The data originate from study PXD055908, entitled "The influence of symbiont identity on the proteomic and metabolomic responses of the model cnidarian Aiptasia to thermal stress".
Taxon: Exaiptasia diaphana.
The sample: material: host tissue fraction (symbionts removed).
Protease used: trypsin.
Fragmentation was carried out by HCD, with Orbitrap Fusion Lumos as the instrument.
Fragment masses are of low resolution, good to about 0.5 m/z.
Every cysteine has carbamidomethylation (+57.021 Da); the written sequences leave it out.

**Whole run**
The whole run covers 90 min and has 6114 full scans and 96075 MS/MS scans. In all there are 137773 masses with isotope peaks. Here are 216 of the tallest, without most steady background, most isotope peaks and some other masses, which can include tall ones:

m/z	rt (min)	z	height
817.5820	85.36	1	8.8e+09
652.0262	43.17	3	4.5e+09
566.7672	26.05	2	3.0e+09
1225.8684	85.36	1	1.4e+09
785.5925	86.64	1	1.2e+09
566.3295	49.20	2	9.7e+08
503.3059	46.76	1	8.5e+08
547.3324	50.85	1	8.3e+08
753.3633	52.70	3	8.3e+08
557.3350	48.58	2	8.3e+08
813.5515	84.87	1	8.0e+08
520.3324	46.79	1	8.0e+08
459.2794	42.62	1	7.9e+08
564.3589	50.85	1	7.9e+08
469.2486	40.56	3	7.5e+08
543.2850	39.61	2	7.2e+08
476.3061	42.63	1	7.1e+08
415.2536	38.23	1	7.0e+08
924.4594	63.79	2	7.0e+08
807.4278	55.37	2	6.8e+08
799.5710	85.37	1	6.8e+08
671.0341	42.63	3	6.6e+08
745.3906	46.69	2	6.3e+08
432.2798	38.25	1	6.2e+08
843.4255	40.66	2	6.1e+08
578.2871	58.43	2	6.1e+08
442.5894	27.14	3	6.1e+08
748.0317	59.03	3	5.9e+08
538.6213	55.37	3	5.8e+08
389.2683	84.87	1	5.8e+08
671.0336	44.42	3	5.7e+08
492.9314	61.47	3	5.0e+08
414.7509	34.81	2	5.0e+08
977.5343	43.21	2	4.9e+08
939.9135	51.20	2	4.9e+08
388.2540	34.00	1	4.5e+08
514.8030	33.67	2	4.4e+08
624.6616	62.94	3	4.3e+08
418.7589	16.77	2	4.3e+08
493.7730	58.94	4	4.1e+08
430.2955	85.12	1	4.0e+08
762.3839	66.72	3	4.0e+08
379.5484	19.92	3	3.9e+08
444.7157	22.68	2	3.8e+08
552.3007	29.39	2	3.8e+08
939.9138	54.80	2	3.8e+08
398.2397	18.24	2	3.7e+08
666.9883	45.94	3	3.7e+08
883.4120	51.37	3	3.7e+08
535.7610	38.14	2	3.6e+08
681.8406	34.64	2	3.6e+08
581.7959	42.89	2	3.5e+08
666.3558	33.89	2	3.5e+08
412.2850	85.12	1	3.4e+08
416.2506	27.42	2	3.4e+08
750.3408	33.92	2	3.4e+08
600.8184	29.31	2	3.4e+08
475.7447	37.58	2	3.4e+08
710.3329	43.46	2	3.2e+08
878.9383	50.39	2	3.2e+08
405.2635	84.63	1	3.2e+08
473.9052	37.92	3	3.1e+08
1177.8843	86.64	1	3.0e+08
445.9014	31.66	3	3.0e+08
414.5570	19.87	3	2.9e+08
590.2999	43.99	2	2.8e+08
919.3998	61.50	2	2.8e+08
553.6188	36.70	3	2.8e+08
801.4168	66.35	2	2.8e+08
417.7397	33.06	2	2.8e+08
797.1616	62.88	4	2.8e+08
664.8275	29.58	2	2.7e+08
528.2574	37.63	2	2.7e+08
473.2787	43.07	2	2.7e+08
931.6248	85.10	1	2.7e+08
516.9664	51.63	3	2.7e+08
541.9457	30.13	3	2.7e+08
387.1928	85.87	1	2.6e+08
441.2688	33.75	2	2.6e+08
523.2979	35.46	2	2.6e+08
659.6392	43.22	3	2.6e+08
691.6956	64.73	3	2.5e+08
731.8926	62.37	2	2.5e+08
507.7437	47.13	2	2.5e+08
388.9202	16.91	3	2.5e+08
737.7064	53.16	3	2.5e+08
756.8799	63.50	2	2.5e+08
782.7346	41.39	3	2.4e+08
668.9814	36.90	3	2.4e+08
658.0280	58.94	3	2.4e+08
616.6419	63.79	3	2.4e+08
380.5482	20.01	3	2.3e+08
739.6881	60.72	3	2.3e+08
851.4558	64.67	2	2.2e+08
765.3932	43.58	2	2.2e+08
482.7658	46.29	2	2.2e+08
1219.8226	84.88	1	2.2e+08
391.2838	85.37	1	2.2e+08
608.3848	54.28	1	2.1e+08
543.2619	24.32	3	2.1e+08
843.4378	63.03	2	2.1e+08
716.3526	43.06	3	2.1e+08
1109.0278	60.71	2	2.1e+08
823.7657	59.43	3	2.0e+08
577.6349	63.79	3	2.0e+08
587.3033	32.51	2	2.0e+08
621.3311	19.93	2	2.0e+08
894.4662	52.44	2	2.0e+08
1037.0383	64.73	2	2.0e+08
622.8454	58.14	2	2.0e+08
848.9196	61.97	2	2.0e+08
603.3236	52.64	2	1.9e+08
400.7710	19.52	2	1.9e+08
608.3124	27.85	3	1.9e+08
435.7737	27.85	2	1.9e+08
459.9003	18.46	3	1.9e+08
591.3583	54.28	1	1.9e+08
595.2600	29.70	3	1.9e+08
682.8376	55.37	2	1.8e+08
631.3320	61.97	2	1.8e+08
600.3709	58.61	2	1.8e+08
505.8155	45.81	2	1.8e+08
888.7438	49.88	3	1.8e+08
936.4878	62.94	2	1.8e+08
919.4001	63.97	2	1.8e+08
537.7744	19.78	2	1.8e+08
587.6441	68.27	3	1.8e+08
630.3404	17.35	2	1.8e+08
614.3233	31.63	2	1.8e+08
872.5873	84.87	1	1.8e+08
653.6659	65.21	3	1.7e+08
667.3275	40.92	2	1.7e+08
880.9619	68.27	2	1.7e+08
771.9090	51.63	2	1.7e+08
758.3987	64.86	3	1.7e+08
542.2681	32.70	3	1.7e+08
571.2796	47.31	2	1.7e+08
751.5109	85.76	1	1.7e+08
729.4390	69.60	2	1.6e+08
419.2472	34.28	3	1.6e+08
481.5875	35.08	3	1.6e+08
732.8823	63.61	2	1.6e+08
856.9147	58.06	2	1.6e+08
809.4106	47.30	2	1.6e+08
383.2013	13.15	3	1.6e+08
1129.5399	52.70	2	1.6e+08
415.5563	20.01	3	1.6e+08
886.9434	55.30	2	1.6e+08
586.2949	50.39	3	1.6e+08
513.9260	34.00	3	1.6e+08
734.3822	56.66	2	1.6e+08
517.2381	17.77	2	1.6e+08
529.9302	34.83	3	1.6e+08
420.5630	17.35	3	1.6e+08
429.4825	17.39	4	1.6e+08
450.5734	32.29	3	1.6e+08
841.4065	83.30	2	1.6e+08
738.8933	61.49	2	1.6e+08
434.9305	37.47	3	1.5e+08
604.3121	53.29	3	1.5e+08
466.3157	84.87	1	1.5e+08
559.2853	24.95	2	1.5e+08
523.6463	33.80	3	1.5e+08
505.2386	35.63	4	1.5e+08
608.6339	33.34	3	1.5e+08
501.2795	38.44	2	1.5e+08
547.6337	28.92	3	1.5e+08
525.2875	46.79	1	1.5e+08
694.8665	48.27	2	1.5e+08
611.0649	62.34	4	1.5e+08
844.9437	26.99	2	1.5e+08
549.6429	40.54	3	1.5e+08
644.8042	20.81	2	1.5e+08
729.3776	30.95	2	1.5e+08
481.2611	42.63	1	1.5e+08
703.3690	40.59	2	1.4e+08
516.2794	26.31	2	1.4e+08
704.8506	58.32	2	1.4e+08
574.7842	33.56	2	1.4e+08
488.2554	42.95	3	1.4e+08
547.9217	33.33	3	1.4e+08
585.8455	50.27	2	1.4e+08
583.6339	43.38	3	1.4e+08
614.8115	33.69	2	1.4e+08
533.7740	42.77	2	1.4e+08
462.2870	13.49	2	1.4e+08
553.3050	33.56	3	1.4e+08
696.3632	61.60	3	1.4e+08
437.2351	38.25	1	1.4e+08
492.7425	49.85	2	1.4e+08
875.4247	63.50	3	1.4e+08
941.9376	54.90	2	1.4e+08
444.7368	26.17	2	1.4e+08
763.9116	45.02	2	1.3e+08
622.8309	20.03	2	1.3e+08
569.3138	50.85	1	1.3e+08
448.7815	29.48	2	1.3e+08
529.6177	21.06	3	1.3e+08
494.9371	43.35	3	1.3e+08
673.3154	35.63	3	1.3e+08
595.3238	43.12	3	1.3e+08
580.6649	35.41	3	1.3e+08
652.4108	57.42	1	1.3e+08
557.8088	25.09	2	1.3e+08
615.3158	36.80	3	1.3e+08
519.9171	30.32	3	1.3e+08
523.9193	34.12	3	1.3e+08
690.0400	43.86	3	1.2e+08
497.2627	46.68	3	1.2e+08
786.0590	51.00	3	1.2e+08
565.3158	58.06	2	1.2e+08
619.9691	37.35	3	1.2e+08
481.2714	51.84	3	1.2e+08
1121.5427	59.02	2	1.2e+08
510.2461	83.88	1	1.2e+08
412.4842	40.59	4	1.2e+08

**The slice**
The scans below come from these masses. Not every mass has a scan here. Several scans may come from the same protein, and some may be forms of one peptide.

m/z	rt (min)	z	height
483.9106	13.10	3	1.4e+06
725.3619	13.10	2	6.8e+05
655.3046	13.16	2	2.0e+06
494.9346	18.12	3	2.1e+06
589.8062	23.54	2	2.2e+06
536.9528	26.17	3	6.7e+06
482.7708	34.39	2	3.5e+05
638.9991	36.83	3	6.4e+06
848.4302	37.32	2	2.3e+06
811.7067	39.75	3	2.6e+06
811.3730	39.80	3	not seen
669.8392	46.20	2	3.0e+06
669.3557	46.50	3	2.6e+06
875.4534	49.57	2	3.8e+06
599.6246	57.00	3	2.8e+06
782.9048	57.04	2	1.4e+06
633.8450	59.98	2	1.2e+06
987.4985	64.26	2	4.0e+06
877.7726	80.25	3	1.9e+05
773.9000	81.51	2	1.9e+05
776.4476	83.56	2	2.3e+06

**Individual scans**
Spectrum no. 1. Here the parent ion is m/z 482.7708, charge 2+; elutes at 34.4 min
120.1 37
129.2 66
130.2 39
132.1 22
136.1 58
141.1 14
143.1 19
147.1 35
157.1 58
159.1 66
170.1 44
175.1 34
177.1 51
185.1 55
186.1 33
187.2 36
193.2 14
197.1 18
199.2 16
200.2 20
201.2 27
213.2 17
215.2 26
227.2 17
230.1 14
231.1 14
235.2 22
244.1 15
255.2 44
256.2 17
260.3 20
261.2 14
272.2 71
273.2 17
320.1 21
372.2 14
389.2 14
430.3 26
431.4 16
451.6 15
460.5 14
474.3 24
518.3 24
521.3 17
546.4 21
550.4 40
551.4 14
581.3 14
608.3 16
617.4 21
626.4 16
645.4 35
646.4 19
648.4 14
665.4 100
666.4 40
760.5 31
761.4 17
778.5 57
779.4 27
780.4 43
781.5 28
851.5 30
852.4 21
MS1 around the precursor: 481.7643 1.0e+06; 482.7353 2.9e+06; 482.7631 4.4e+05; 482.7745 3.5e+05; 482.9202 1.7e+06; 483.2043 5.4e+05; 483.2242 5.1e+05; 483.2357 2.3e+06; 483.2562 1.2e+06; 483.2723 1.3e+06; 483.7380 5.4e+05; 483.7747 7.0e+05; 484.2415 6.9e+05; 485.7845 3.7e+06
Identified fragments: y(1) +K (147.1) | y(2) +L (260.3) | y(3) +E (389.2) | y(4) +E (518.3) | y(5) +V (617.4) | y(6) +Y (780.4) | y(7) +A (851.5) | b(2) +LA (185.1) | y(1)-H2O (129.2) | y(3)-NH3 (372.2) | a(2) (157.1) | a(3) (320.1) | immonium Y (136.1) | y(6) isotope (781.5) | y(7) isotope (852.4)
Rank 1: LAYVEELK
Confidence: 98%
Competing matches: none
Source protein: Glutamate dehydrogenase (A0A913XIC8)

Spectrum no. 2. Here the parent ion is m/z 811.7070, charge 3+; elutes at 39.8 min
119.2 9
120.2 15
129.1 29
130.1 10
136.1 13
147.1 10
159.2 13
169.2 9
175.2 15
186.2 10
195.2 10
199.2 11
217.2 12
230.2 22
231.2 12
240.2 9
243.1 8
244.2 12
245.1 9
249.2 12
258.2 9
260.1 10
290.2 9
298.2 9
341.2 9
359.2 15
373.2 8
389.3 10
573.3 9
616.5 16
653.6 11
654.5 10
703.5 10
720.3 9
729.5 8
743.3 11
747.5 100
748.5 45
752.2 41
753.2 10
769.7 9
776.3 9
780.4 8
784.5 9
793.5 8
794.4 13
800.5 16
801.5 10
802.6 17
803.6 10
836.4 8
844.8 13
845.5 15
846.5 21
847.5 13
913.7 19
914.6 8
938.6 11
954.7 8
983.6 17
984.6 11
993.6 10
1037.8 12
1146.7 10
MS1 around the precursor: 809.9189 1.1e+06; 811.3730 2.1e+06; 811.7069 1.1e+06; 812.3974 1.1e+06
Identified fragments: y(1) +R (175.2) | y(8) (846.5) | y(9) +H (983.6) | y(10) +Y (1146.7) | y(12)++ +VC (703.5) | y(13)++ +P (752.2) | y(18)++ (1037.8) | b(2) +TQ (230.2) | b(3) +E (359.2) | b(3)-H2O (341.2) | immonium Y (136.1) | immonium W (159.2) | y(8) isotope (847.5) | y(9) isotope (984.6)
Rank 1: TQEAQGEWPVCYHGTNLQSAR at M+1
Confidence: 99%
Competing matches: none
Source protein: Ubiquitin-like domain-containing protein (A0A913XB33)

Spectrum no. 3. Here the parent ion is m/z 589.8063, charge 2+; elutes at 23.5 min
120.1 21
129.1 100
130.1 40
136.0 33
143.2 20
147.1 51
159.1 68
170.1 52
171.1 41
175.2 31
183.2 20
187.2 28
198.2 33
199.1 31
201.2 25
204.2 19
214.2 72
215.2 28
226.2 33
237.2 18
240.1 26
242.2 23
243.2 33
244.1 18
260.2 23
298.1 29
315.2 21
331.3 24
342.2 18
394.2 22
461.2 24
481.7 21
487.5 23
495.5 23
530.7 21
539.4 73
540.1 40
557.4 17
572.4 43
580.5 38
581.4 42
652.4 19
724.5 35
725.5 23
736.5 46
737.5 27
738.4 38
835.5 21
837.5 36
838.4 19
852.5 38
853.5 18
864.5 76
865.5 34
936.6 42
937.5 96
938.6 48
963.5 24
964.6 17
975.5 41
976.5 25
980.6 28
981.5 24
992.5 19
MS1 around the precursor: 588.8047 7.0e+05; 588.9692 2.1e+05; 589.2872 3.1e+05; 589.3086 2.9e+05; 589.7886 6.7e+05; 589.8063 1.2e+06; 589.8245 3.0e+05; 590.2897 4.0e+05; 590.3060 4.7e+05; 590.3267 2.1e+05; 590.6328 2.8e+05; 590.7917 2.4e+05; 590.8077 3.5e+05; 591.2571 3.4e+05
Identified fragments: y(1) +K (147.1) | y(2) +L (260.2) | y(3) +A (331.3) | y(6) +TYE (724.5) | y(7) +Q (852.5) | y(8) +Q (980.6) | y(1)-H2O (129.1) | y(2)-H2O (242.2) | y(7)-NH3 (835.5) | y(8)-NH3 (963.5) | precursor-H2O++ (580.5) | immonium Y (136.0) | y(7) isotope (853.5) | y(8)-NH3 isotope (964.6)
Rank 1: TPQQTYEALK
Confidence: 99%
Competing matches: none
Source protein: V-type proton ATPase subunit C (A0A913XYD3)

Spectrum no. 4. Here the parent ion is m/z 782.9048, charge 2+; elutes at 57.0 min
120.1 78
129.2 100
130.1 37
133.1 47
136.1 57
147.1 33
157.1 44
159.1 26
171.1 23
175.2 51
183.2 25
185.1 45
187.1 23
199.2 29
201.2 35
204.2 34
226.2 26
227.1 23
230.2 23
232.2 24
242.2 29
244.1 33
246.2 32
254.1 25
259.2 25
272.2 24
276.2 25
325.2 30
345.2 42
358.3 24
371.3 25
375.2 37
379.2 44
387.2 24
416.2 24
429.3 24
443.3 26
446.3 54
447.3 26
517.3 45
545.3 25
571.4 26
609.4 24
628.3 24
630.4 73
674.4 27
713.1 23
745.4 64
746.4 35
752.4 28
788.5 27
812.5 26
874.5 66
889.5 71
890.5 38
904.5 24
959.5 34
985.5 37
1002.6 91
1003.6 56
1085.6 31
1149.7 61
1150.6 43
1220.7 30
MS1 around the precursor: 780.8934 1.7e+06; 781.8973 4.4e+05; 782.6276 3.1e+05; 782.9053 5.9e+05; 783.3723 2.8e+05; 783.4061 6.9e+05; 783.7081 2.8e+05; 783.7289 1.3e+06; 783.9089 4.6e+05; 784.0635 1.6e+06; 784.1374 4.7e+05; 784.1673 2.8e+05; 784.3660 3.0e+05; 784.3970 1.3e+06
Identified fragments: y(1) +K (147.1) | y(2) +V (246.2) | y(3) +E (375.2) | y(4) +A (446.3) | y(7) +DQV (788.5) | y(8) +T (889.5) | y(9) +I (1002.6) | y(10) +F (1149.7) | y(11) +A (1220.7) | b(2) +AL (185.1) | b(3) +C (345.2) | b(4) +A (416.2) | y(1)-H2O (129.2) | y(3)-NH3 (358.3) | y(4)-NH3 (429.3) | b(8)-H2O (874.5) | a(2) (157.1) | y(5) or b(5)-H2O (545.3) | immonium F (120.1) | y(8) isotope (890.5) | y(9) isotope (1003.6) | y(10) isotope (1150.6)
Rank 1: ALCAFITDQVAEVK
Confidence: 99%
Competing matches: none
Source protein: TOG domain-containing protein (A0A913XCR9)

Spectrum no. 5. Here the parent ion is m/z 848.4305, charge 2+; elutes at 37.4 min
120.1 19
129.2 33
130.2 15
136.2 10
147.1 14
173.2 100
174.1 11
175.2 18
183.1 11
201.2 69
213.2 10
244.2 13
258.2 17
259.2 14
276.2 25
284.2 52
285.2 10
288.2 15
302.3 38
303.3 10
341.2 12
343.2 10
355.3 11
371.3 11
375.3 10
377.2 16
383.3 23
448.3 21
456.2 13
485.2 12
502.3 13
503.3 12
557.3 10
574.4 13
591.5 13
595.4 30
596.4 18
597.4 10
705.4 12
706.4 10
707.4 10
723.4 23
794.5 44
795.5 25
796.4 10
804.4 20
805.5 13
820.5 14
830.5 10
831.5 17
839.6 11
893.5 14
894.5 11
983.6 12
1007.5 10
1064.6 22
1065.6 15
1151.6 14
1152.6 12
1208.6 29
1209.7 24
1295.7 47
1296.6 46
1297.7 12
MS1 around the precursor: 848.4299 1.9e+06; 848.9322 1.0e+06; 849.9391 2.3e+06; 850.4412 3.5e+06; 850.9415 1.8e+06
Identified fragments: y(1) +K (147.1) | y(2) +E (276.2) | y(3) +T (377.2) | y(4) +A (448.3) | y(5) +F (595.4) | y(6) +Q (723.4) | y(7) +A (794.5) | y(8) +V (893.5) | y(9) +N (1007.5) | y(10) +G (1064.6) | y(11) +S (1151.6) | y(12) +G (1208.6) | y(13) +S (1295.7) | b(2) +TV (201.2) | b(3) +T (302.3) | y(1)-H2O (129.2) | y(2)-H2O (258.2) | y(6)-H2O (705.4) | b(2)-H2O (183.1) | b(3)-H2O (284.2) | b(4)-H2O (383.3) | a(2) (173.2) | precursor-H2O++ (839.6) | immonium F (120.1) | y(7) isotope (795.5) | y(10) isotope (1065.6) | y(11) isotope (1152.6) | y(12) isotope (1209.7) | y(13) isotope (1296.6)
Rank 1: TVTVSGSGNVAQFATEK
Confidence: 99%
Competing matches: none
Source protein: Glutamate dehydrogenase (A0A913XIC8)

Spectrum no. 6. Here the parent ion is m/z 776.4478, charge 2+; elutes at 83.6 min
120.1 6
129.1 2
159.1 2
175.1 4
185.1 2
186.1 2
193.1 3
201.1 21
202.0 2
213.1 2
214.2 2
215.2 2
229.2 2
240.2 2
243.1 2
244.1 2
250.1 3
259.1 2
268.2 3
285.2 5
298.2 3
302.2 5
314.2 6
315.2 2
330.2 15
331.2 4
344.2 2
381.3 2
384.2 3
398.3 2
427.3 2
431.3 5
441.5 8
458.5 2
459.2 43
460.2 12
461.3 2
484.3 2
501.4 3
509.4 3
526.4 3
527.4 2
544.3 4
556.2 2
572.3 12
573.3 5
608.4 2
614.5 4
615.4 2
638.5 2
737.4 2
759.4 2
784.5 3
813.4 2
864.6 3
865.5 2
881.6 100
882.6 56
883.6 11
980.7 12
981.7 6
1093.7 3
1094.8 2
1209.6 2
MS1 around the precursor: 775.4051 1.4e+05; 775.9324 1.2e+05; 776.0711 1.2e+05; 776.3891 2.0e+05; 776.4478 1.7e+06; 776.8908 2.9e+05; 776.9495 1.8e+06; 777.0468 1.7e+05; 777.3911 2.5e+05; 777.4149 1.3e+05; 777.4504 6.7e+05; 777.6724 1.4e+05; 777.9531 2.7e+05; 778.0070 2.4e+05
Identified fragments: y(1) +R (175.1) | y(4) +QVV (501.4) | y(5) +I (614.5) | y(7) +GI (784.5) | y(8) +P (881.6) | y(8)++ (441.5) | y(9) +V (980.7) | y(10) +L (1093.7) | b(2) +[Gln->pyro-Glu]-QF (259.1) | b(3) +A (330.2) | b(4) +E (459.2) | b(5) +L (572.3) | y(4)-NH3 (484.3) | y(8)-NH3 (864.6) | a(3) (302.2) | a(4) (431.3) | a(5) (544.3) | immonium F (120.1) | b(4) isotope (460.2) | b(5) isotope (573.3) | y(5) isotope (615.4) | y(8) isotope (882.6) | y(9) isotope (981.7) | y(10) isotope (1094.8)
Rank 1: [Gln->pyro-Glu]-QFAELVPGIIQVVR
Confidence: 99%
Competing matches: none
Source protein: TOG domain-containing protein (A0A913XCR9)

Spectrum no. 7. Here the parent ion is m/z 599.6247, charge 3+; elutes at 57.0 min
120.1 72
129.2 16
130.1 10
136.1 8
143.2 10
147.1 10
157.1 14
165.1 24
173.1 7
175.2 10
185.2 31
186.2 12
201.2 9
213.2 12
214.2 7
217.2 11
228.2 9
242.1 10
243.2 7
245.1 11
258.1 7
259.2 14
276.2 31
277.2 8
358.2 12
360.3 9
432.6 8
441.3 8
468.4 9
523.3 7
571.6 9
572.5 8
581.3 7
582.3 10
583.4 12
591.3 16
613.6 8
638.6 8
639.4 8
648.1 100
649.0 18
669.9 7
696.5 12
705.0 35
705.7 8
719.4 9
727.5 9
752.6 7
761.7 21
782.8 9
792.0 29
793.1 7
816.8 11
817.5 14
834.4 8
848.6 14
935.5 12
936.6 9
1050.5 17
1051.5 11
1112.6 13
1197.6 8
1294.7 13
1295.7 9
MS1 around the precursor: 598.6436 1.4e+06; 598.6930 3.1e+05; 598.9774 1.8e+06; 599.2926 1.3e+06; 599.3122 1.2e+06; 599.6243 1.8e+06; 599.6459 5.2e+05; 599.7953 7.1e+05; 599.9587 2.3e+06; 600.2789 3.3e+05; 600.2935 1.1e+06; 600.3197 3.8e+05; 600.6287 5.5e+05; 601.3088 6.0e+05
Identified fragments: y(1) +R (175.2) | y(4) +WTE (591.3) | y(5) +K (719.4) | y(5)++ (360.3) | y(6) +D (834.4) | y(7) +T (935.5) | y(7)++ (468.4) | y(8) +D (1050.5) | y(9) +F (1197.6) | y(10) +P (1294.7) | y(10)++ (648.1) | y(10)+++ (432.6) | y(11)++ +N (705.0) | y(12)++ +I (761.7) | b(2) +FQ (276.2) | y(1)-H2O (157.1) | y(12)-H2O++ (752.6) | b(2)-H2O (258.1) | b(2)-NH3 (259.2) | b(5)-H2O (582.3) | b(5)-NH3 (583.4) | immonium F (120.1) | y(7) isotope (936.6) | y(8) isotope (1051.5) | y(10) isotope (1295.7)
Rank 1: FQINPFDTDKWTER
Confidence: 99%
Competing matches: none
Source protein: Uncharacterized protein (A0A913WU92)

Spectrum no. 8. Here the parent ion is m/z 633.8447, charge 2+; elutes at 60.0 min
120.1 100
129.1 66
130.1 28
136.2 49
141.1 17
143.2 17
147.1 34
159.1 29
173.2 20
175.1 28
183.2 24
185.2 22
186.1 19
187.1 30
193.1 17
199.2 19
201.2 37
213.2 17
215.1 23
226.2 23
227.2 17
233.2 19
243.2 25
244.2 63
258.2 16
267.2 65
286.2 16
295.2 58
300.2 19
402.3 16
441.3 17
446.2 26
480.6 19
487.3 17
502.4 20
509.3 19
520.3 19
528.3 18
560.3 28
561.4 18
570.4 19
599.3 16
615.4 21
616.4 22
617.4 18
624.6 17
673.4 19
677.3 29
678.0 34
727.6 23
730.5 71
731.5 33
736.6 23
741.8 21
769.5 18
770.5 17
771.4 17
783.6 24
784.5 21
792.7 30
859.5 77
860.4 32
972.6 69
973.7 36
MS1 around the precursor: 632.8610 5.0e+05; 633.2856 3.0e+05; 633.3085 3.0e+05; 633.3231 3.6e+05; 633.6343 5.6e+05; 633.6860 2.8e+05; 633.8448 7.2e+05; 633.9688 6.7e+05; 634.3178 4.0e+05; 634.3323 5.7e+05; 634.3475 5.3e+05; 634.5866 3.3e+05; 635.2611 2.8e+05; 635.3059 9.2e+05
Identified fragments: y(1) +R (175.1) | y(5) (560.3) | y(6) +L (673.4) | y(7) +G (730.5) | y(8) +E (859.5) | y(9) +I (972.6) | b(2) +FF (295.2) | a(2) (267.2) | a(4) (509.3) | y(7) isotope (731.5) | y(8) isotope (860.4) | y(9) isotope (973.7)
Rank 1: FFIEGLSQGLR
Confidence: 99%
Competing matches: none
Source protein: Fatty acid synthase (A0A913YPP0)

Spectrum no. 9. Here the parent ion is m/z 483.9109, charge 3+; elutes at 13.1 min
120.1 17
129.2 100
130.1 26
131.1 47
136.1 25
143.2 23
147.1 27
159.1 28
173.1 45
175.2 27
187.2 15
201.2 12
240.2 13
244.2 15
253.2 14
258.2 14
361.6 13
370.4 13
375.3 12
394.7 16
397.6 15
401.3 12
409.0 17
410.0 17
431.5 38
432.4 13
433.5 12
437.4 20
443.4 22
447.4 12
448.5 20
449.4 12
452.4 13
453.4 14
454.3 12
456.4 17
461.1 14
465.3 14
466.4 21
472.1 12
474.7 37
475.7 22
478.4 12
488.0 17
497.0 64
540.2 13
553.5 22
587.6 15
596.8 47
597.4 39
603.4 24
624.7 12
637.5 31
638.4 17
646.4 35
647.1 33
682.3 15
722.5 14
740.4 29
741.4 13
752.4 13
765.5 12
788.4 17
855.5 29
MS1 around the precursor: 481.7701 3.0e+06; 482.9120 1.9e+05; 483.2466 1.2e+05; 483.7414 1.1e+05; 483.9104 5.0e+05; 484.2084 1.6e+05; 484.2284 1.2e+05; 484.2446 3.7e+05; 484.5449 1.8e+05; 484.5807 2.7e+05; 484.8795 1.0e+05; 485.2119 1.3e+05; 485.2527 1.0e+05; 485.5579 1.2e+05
Identified fragments: y(1) +R (175.2) | y(5) (603.4) | y(6) +H (740.4) | y(7) +D (855.5) | y(8)++ +H (497.0) | y(9)++ +I (553.5) | y(10)++ +S (596.8) | y(11)++ +V (646.4) | y(11)+++ (431.5) | b(2) +SA (159.1) | b(3) +V (258.2) | b(3)-H2O (240.2) | a(2) (131.1) | y(6) isotope (741.4)
Rank 1: SAVSIHDHSNNIR
Confidence: 99%
Competing matches: none
Source protein: Uncharacterized protein (A0A913WU92)

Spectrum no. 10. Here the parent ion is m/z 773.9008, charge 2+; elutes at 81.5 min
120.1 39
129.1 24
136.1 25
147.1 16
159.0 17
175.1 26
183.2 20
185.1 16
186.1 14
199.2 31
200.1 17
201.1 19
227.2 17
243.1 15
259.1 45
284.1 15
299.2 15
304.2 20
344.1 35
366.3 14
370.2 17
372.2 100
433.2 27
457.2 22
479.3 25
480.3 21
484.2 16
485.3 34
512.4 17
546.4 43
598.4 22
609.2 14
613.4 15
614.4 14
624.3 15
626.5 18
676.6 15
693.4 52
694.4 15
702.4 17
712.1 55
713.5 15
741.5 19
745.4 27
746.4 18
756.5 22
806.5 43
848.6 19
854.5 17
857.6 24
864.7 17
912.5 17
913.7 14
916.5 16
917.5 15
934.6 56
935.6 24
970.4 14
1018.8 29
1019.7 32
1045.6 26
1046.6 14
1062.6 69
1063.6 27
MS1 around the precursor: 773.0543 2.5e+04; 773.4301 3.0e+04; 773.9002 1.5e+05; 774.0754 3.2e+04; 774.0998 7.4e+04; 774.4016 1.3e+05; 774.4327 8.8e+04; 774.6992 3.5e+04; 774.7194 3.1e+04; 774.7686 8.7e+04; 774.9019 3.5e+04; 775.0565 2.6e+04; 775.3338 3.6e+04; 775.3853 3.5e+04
Identified fragments: y(1) +R (175.1) | y(2) +E (304.2) | y(3) +E (433.2) | y(4) +L (546.4) | y(5) +F (693.4) | y(6) +L (806.5) | y(7) +Q (934.6) | y(8) +Q (1062.6) | b(2) +[Gln->pyro-Glu]-QM[Oxidation] (259.1) | b(3) +L (372.2) | b(4) +L (485.3) | b(5) +Q (613.4) | b(6) +Q (741.5) | b(7) +L (854.5) | y(7)-H2O (916.5) | y(8)-NH3 (1045.6) | a(3) (344.1) | a(4) (457.2) | immonium F (120.1) | y(5) isotope (694.4) | y(7) isotope (935.6) | y(8)-NH3 isotope (1046.6) | y(8) isotope (1063.6)
Rank 1: [Gln->pyro-Glu]-QM[Oxidation]LLQQLFLEER
Confidence: 99%
Competing matches: none
Source protein: Uncharacterized protein (A0A913WU92)

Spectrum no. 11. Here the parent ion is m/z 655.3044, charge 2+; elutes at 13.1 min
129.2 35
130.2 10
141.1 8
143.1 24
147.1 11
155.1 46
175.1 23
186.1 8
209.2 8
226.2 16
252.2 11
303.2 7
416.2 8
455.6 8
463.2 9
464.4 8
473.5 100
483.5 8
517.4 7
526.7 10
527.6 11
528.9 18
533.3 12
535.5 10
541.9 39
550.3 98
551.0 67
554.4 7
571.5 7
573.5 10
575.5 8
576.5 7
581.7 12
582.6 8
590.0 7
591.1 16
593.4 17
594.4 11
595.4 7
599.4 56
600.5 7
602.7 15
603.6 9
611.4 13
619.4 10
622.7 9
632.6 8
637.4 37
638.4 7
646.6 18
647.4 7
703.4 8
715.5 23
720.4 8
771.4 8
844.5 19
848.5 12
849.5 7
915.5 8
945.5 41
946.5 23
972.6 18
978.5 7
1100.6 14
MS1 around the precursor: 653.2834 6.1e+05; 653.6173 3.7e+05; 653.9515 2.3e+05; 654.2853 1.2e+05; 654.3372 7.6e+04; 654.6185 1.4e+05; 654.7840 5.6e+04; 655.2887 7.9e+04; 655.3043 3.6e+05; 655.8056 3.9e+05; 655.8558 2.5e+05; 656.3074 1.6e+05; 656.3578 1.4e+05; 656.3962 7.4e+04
Identified fragments: none
Rank 1: unidentified

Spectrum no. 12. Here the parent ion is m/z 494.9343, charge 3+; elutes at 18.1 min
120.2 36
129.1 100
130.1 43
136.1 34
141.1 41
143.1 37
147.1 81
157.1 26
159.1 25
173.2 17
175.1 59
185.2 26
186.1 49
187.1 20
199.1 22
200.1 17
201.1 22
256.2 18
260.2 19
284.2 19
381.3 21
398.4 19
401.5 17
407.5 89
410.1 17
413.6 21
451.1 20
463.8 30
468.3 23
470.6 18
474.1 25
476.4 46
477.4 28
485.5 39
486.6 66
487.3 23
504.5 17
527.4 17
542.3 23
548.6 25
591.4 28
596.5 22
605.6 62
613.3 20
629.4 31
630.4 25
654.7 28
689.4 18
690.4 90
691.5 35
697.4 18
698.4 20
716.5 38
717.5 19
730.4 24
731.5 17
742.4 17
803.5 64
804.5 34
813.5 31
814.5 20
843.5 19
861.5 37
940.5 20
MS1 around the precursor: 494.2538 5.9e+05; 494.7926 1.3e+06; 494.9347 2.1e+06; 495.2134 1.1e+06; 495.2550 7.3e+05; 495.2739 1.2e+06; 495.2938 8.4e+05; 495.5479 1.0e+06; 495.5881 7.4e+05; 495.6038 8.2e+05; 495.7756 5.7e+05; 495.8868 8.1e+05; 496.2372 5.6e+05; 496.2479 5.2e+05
Identified fragments: y(1) +K (147.1) | y(2) +H (284.2) | y(3)++ +L (199.1) | y(6) +EGN (697.4) | y(7)++ +K (413.6) | y(8) +D (940.5) | y(9)++ +L (527.4) | y(11)++ +GV (605.6) | y(12)++ +V (654.7) | y(13)++ +S (698.4) | b(2) +SS (175.1) | b(10)++ (486.6) | y(1)-H2O (129.1) | b(12)-H2O++ (591.4) | b(3)-H2O or y(4)++ (256.2)
Rank 1: SSVGVLDKEGNLHK
Confidence: 99%
Competing matches: none
Source protein: Uncharacterized protein (A0A913WU92)

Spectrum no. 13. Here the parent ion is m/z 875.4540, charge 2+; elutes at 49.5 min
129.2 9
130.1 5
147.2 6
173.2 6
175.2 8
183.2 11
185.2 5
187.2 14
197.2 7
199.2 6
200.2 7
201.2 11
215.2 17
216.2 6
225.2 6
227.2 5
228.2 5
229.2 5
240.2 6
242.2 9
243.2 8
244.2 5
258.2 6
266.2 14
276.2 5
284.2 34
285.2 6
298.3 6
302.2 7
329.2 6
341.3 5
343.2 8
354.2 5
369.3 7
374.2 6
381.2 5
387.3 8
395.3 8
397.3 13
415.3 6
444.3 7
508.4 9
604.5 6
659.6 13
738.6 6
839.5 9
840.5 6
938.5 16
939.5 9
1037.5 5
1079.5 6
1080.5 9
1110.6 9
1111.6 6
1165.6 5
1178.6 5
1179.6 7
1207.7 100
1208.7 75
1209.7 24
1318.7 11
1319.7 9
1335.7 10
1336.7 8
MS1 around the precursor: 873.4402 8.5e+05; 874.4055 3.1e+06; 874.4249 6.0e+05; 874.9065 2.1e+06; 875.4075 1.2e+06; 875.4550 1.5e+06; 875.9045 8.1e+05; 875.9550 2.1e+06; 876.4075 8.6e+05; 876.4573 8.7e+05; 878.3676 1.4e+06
Identified fragments: y(1) +R (175.2) | y(3) +GY (395.3) | y(4) +I (508.4) | y(6) +TE (738.6) | y(7) +T (839.5) | y(8) +V (938.5) | y(10) +GD (1110.6) | y(11) +P (1207.7) | y(11)++ (604.5) | y(12) +Q (1335.7) | b(2) +VT (201.2) | b(3) +T (302.2) | b(4) +I (415.3) | y(12)-NH3 (1318.7) | y(12)-H2O++ (659.6) | b(2)-H2O (183.2) | b(3)-H2O (284.2) | b(4)-H2O (397.3) | a(2) (173.2) | a(4) (387.3) | y(7) isotope (840.5) | y(8) isotope (939.5) | y(10) isotope (1111.6) | y(11) isotope (1208.7) | y(12)-NH3 isotope (1319.7) | y(12) isotope (1336.7)
Rank 1: VTTIQPGDVTTEIGYR
Confidence: 99%
Competing matches: none
Source protein: Fatty acid synthase (A0A913YPP0)

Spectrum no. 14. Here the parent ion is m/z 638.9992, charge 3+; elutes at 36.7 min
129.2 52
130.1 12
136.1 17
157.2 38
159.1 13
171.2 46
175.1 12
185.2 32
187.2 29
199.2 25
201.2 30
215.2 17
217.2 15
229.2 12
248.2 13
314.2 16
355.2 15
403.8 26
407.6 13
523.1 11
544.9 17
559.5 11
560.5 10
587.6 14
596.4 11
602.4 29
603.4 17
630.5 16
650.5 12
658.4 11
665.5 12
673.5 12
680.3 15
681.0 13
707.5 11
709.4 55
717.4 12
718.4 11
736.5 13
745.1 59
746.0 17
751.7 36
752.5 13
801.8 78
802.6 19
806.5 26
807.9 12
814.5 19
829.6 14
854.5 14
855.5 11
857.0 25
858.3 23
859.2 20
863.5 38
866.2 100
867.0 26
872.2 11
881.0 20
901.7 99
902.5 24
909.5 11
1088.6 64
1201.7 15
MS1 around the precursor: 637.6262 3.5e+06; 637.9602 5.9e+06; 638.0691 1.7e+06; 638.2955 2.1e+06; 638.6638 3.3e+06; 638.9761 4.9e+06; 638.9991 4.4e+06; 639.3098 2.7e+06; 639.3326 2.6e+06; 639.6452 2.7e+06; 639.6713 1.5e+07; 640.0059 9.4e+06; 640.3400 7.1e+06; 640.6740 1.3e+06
Identified fragments: y(2) +TK (248.2) | y(6) (602.4) | y(7) +D (717.4) | y(8) +H (854.5) | y(13)++ (650.5) | y(15)++ +SD (751.7) | y(16)++ +L (807.9) | b(2) +VV (199.2) | y(1)-H2O (129.2) | a(2) (171.2)
Rank 1: VVTLSDSSGTIHDPSGITK at M+1
Confidence: 90%
Competing matches: none
Source protein: Glutamate dehydrogenase (A0A913XIC8)

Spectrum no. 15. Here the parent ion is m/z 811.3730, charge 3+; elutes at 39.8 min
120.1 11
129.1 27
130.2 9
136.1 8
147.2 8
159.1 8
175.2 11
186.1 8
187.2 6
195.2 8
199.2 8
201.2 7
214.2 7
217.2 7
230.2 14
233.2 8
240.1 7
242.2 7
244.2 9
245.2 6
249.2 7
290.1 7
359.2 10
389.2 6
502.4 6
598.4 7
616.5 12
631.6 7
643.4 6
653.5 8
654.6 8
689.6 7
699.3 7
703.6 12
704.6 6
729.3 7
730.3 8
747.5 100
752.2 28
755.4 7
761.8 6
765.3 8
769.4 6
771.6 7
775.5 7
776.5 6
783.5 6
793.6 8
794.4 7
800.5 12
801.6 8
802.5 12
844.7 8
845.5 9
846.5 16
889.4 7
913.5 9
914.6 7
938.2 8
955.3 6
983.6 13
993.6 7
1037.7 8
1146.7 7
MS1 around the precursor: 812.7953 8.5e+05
Identified fragments: y(1) +R (175.2) | y(8) (846.5) | y(9) +H (983.6) | y(10) +Y (1146.7) | y(12)++ +VC (703.6) | y(13)++ +P (752.2) | y(16)++ +GEW (938.2) | y(18)++ +AQ (1037.7) | b(2) +TQ (230.2) | b(3) +E (359.2) | b(6)-NH3 (598.4) | b(8)-NH3 (913.5) | immonium Y (136.1) | immonium W (159.1)
Rank 1: TQEAQGEWPVCYHGTNLQSAR
Confidence: 99%
Competing matches: none
Source protein: Ubiquitin-like domain-containing protein (A0A913XB33)

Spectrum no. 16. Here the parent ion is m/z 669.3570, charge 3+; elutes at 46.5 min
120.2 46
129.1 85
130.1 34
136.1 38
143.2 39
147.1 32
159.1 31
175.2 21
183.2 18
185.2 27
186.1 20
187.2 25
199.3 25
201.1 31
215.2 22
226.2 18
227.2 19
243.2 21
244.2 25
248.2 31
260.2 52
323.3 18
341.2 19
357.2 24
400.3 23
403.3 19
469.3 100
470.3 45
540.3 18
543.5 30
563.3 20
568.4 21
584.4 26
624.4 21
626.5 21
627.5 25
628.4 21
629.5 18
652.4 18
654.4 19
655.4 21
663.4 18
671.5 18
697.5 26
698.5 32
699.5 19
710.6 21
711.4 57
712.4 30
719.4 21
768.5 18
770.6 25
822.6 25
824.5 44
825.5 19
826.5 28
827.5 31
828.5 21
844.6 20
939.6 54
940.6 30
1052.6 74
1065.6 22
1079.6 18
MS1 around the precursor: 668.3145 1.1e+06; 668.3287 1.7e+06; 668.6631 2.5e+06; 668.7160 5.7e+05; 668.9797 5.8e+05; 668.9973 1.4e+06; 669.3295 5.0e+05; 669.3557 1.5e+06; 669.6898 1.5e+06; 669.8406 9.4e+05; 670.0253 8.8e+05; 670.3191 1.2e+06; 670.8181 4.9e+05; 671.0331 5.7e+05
Identified fragments: y(1) +K (147.1) | y(2) +T (248.2) | y(5) +NYV (624.4) | y(6) +S (711.4) | y(7) +L (824.5) | y(8) +D (939.6) | y(12)++ (655.4) | b(3) +VKE (357.2) | b(5) +NL (584.4) | b(6) +L (697.5) | y(1)-H2O (129.1) | b(7) or y(14)++ (768.5) | precursor-H2O+++ (663.4) | immonium Y (136.1) | y(6) isotope (712.4) | y(8) isotope (940.6)
Rank 1: VKENLLANGQDLSNYVTK
Confidence: 99%
Competing matches: none
Source protein: V-type proton ATPase subunit C (A0A913XYD3)

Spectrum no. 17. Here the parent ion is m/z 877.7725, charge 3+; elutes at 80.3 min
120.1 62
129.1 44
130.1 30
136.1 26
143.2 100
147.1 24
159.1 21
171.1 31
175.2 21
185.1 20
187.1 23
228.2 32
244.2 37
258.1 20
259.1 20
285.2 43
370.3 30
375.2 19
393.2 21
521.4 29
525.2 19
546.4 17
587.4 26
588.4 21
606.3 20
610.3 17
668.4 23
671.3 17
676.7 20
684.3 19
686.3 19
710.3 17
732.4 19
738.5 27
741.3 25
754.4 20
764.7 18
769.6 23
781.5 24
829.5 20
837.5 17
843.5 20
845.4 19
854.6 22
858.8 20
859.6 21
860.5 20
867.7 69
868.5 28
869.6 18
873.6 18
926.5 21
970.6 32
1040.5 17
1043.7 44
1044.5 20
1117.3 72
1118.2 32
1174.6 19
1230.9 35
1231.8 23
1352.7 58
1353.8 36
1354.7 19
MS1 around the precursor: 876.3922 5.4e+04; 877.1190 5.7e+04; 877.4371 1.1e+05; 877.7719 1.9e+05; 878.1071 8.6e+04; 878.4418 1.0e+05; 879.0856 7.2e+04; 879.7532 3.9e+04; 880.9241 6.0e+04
Identified fragments: y(1) +K (147.1) | y(3) +FV (393.2) | y(4) +Q (521.4) | y(5) +F (668.4) | y(6) +L (781.5) | y(11) (1352.7) | y(12)++ +K (741.3) | y(17)++ (1043.7) | y(18)++ +F (1117.3) | y(21)++ +GGI (1230.9) | y(22)+++ +I (858.8) | b(2) +GI (171.1) | b(3) +G (228.2) | b(4) +G (285.2) | y(1)-H2O (129.1) | y(3)-H2O (375.2) | a(2) (143.2) | a(5) (370.3) | immonium F (120.1) | y(11) isotope (1353.8)
Rank 1: GIGGIFFDDLDKPSEEELFQFVK at M+1
Confidence: 99%
Competing matches: none
Source protein: coproporphyrinogen oxidase (A0A913YX29)

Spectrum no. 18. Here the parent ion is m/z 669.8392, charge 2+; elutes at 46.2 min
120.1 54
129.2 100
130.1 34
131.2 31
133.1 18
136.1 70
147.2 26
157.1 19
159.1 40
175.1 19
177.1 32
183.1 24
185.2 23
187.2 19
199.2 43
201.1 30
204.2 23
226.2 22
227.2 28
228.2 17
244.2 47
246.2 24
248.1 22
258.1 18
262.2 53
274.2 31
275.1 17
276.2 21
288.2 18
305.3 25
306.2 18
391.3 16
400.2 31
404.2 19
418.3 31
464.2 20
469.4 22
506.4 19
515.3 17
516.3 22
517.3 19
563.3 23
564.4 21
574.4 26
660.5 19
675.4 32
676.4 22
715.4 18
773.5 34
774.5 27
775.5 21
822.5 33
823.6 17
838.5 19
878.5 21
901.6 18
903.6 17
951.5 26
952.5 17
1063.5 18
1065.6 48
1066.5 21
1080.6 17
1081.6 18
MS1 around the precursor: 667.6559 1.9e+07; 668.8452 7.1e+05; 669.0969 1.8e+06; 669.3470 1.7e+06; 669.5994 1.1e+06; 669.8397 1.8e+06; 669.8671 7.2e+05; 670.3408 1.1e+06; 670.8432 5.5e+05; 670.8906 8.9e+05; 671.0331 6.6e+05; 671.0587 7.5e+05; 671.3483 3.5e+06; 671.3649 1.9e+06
Identified fragments: y(1) +K (147.2) | y(2) +G (204.2) | y(3) +T (305.3) | y(4) +L (418.3) | y(6) +GV (574.4) | y(7) +T (675.4) | y(8) +F (822.5) | y(9) +E (951.5) | y(10) +N (1065.6) | b(2) +IC (274.2) | y(1)-H2O (129.2) | y(2)-NH3 (187.2) | y(4)-H2O (400.2) | a(2) (246.2) | y(5) or b(4) (517.3) | immonium F (120.1) | y(8) isotope (823.6) | y(9) isotope (952.5) | y(10) isotope (1066.5)
Rank 1: ICNEFTGVLTGK
Confidence: 99%
Competing matches: none
Source protein: Glutamate dehydrogenase (A0A913XIC8)

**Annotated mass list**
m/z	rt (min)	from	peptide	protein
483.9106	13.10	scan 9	SAVSIHDHSNNIR	Uncharacterized protein (A0A913WU92)
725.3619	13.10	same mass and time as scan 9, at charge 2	SAVSIHDHSNNIR	Uncharacterized protein (A0A913WU92)
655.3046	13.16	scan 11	unknown	-
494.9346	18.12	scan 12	SSVGVLDKEGNLHK	Uncharacterized protein (A0A913WU92)
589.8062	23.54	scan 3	TPQQTYEALK	V-type proton ATPase subunit C (A0A913XYD3)
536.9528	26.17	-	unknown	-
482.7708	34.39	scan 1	LAYVEELK	Glutamate dehydrogenase (A0A913XIC8)
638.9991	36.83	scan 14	VVTLSDSSGTIHDPSGITK at M+1	Glutamate dehydrogenase (A0A913XIC8)
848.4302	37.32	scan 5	TVTVSGSGNVAQFATEK	Glutamate dehydrogenase (A0A913XIC8)
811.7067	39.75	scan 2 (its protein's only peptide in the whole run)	TQEAQGEWPVCYHGTNLQSAR at M+1	Ubiquitin-like domain-containing protein (A0A913XB33) (rests on one peptide)
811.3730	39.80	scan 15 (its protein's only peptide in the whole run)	TQEAQGEWPVCYHGTNLQSAR	Ubiquitin-like domain-containing protein (A0A913XB33) (rests on one peptide)
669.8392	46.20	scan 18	ICNEFTGVLTGK	Glutamate dehydrogenase (A0A913XIC8)
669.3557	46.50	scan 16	VKENLLANGQDLSNYVTK	V-type proton ATPase subunit C (A0A913XYD3)
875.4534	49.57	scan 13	VTTIQPGDVTTEIGYR	Fatty acid synthase (A0A913YPP0)
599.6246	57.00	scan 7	FQINPFDTDKWTER	Uncharacterized protein (A0A913WU92)
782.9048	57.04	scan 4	ALCAFITDQVAEVK	TOG domain-containing protein (A0A913XCR9)
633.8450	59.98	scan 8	FFIEGLSQGLR	Fatty acid synthase (A0A913YPP0)
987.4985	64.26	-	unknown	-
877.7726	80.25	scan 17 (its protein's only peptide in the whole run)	GIGGIFFDDLDKPSEEELFQFVK at M+1	coproporphyrinogen oxidase (A0A913YX29) (rests on one peptide)
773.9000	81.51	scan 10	[Gln->pyro-Glu]-QM[Oxidation]LLQQLFLEER	Uncharacterized protein (A0A913WU92)
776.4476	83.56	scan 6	[Gln->pyro-Glu]-QFAELVPGIIQVVR	TOG domain-containing protein (A0A913XCR9)

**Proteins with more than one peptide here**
- Scans 1, 5, 14 and 18: 4 peptides of Glutamate dehydrogenase (A0A913XIC8). These scans cover residues 223-234, 271-287, 295-313 and 316-323 of its 486 residues.
- Scans 3 and 16: 2 peptides of V-type proton ATPase subunit C (A0A913XYD3). These scans cover residues 14-23 and 85-102 of its 382 residues.
- Scans 4 and 6: 2 peptides of TOG domain-containing protein (A0A913XCR9). These scans cover residues 197-210 and 213-226 of its 1100 residues.
- Scans 7, 9, 10 and 12: 4 peptides of Uncharacterized protein (A0A913WU92). These scans cover residues 58-69, 100-112, 319-332 and 526-539 of its 704 residues.
- Scans 8 and 13: 2 peptides of Fatty acid synthase (A0A913YPP0). These scans cover residues 1205-1215 and 1225-1240 of its 1292 residues.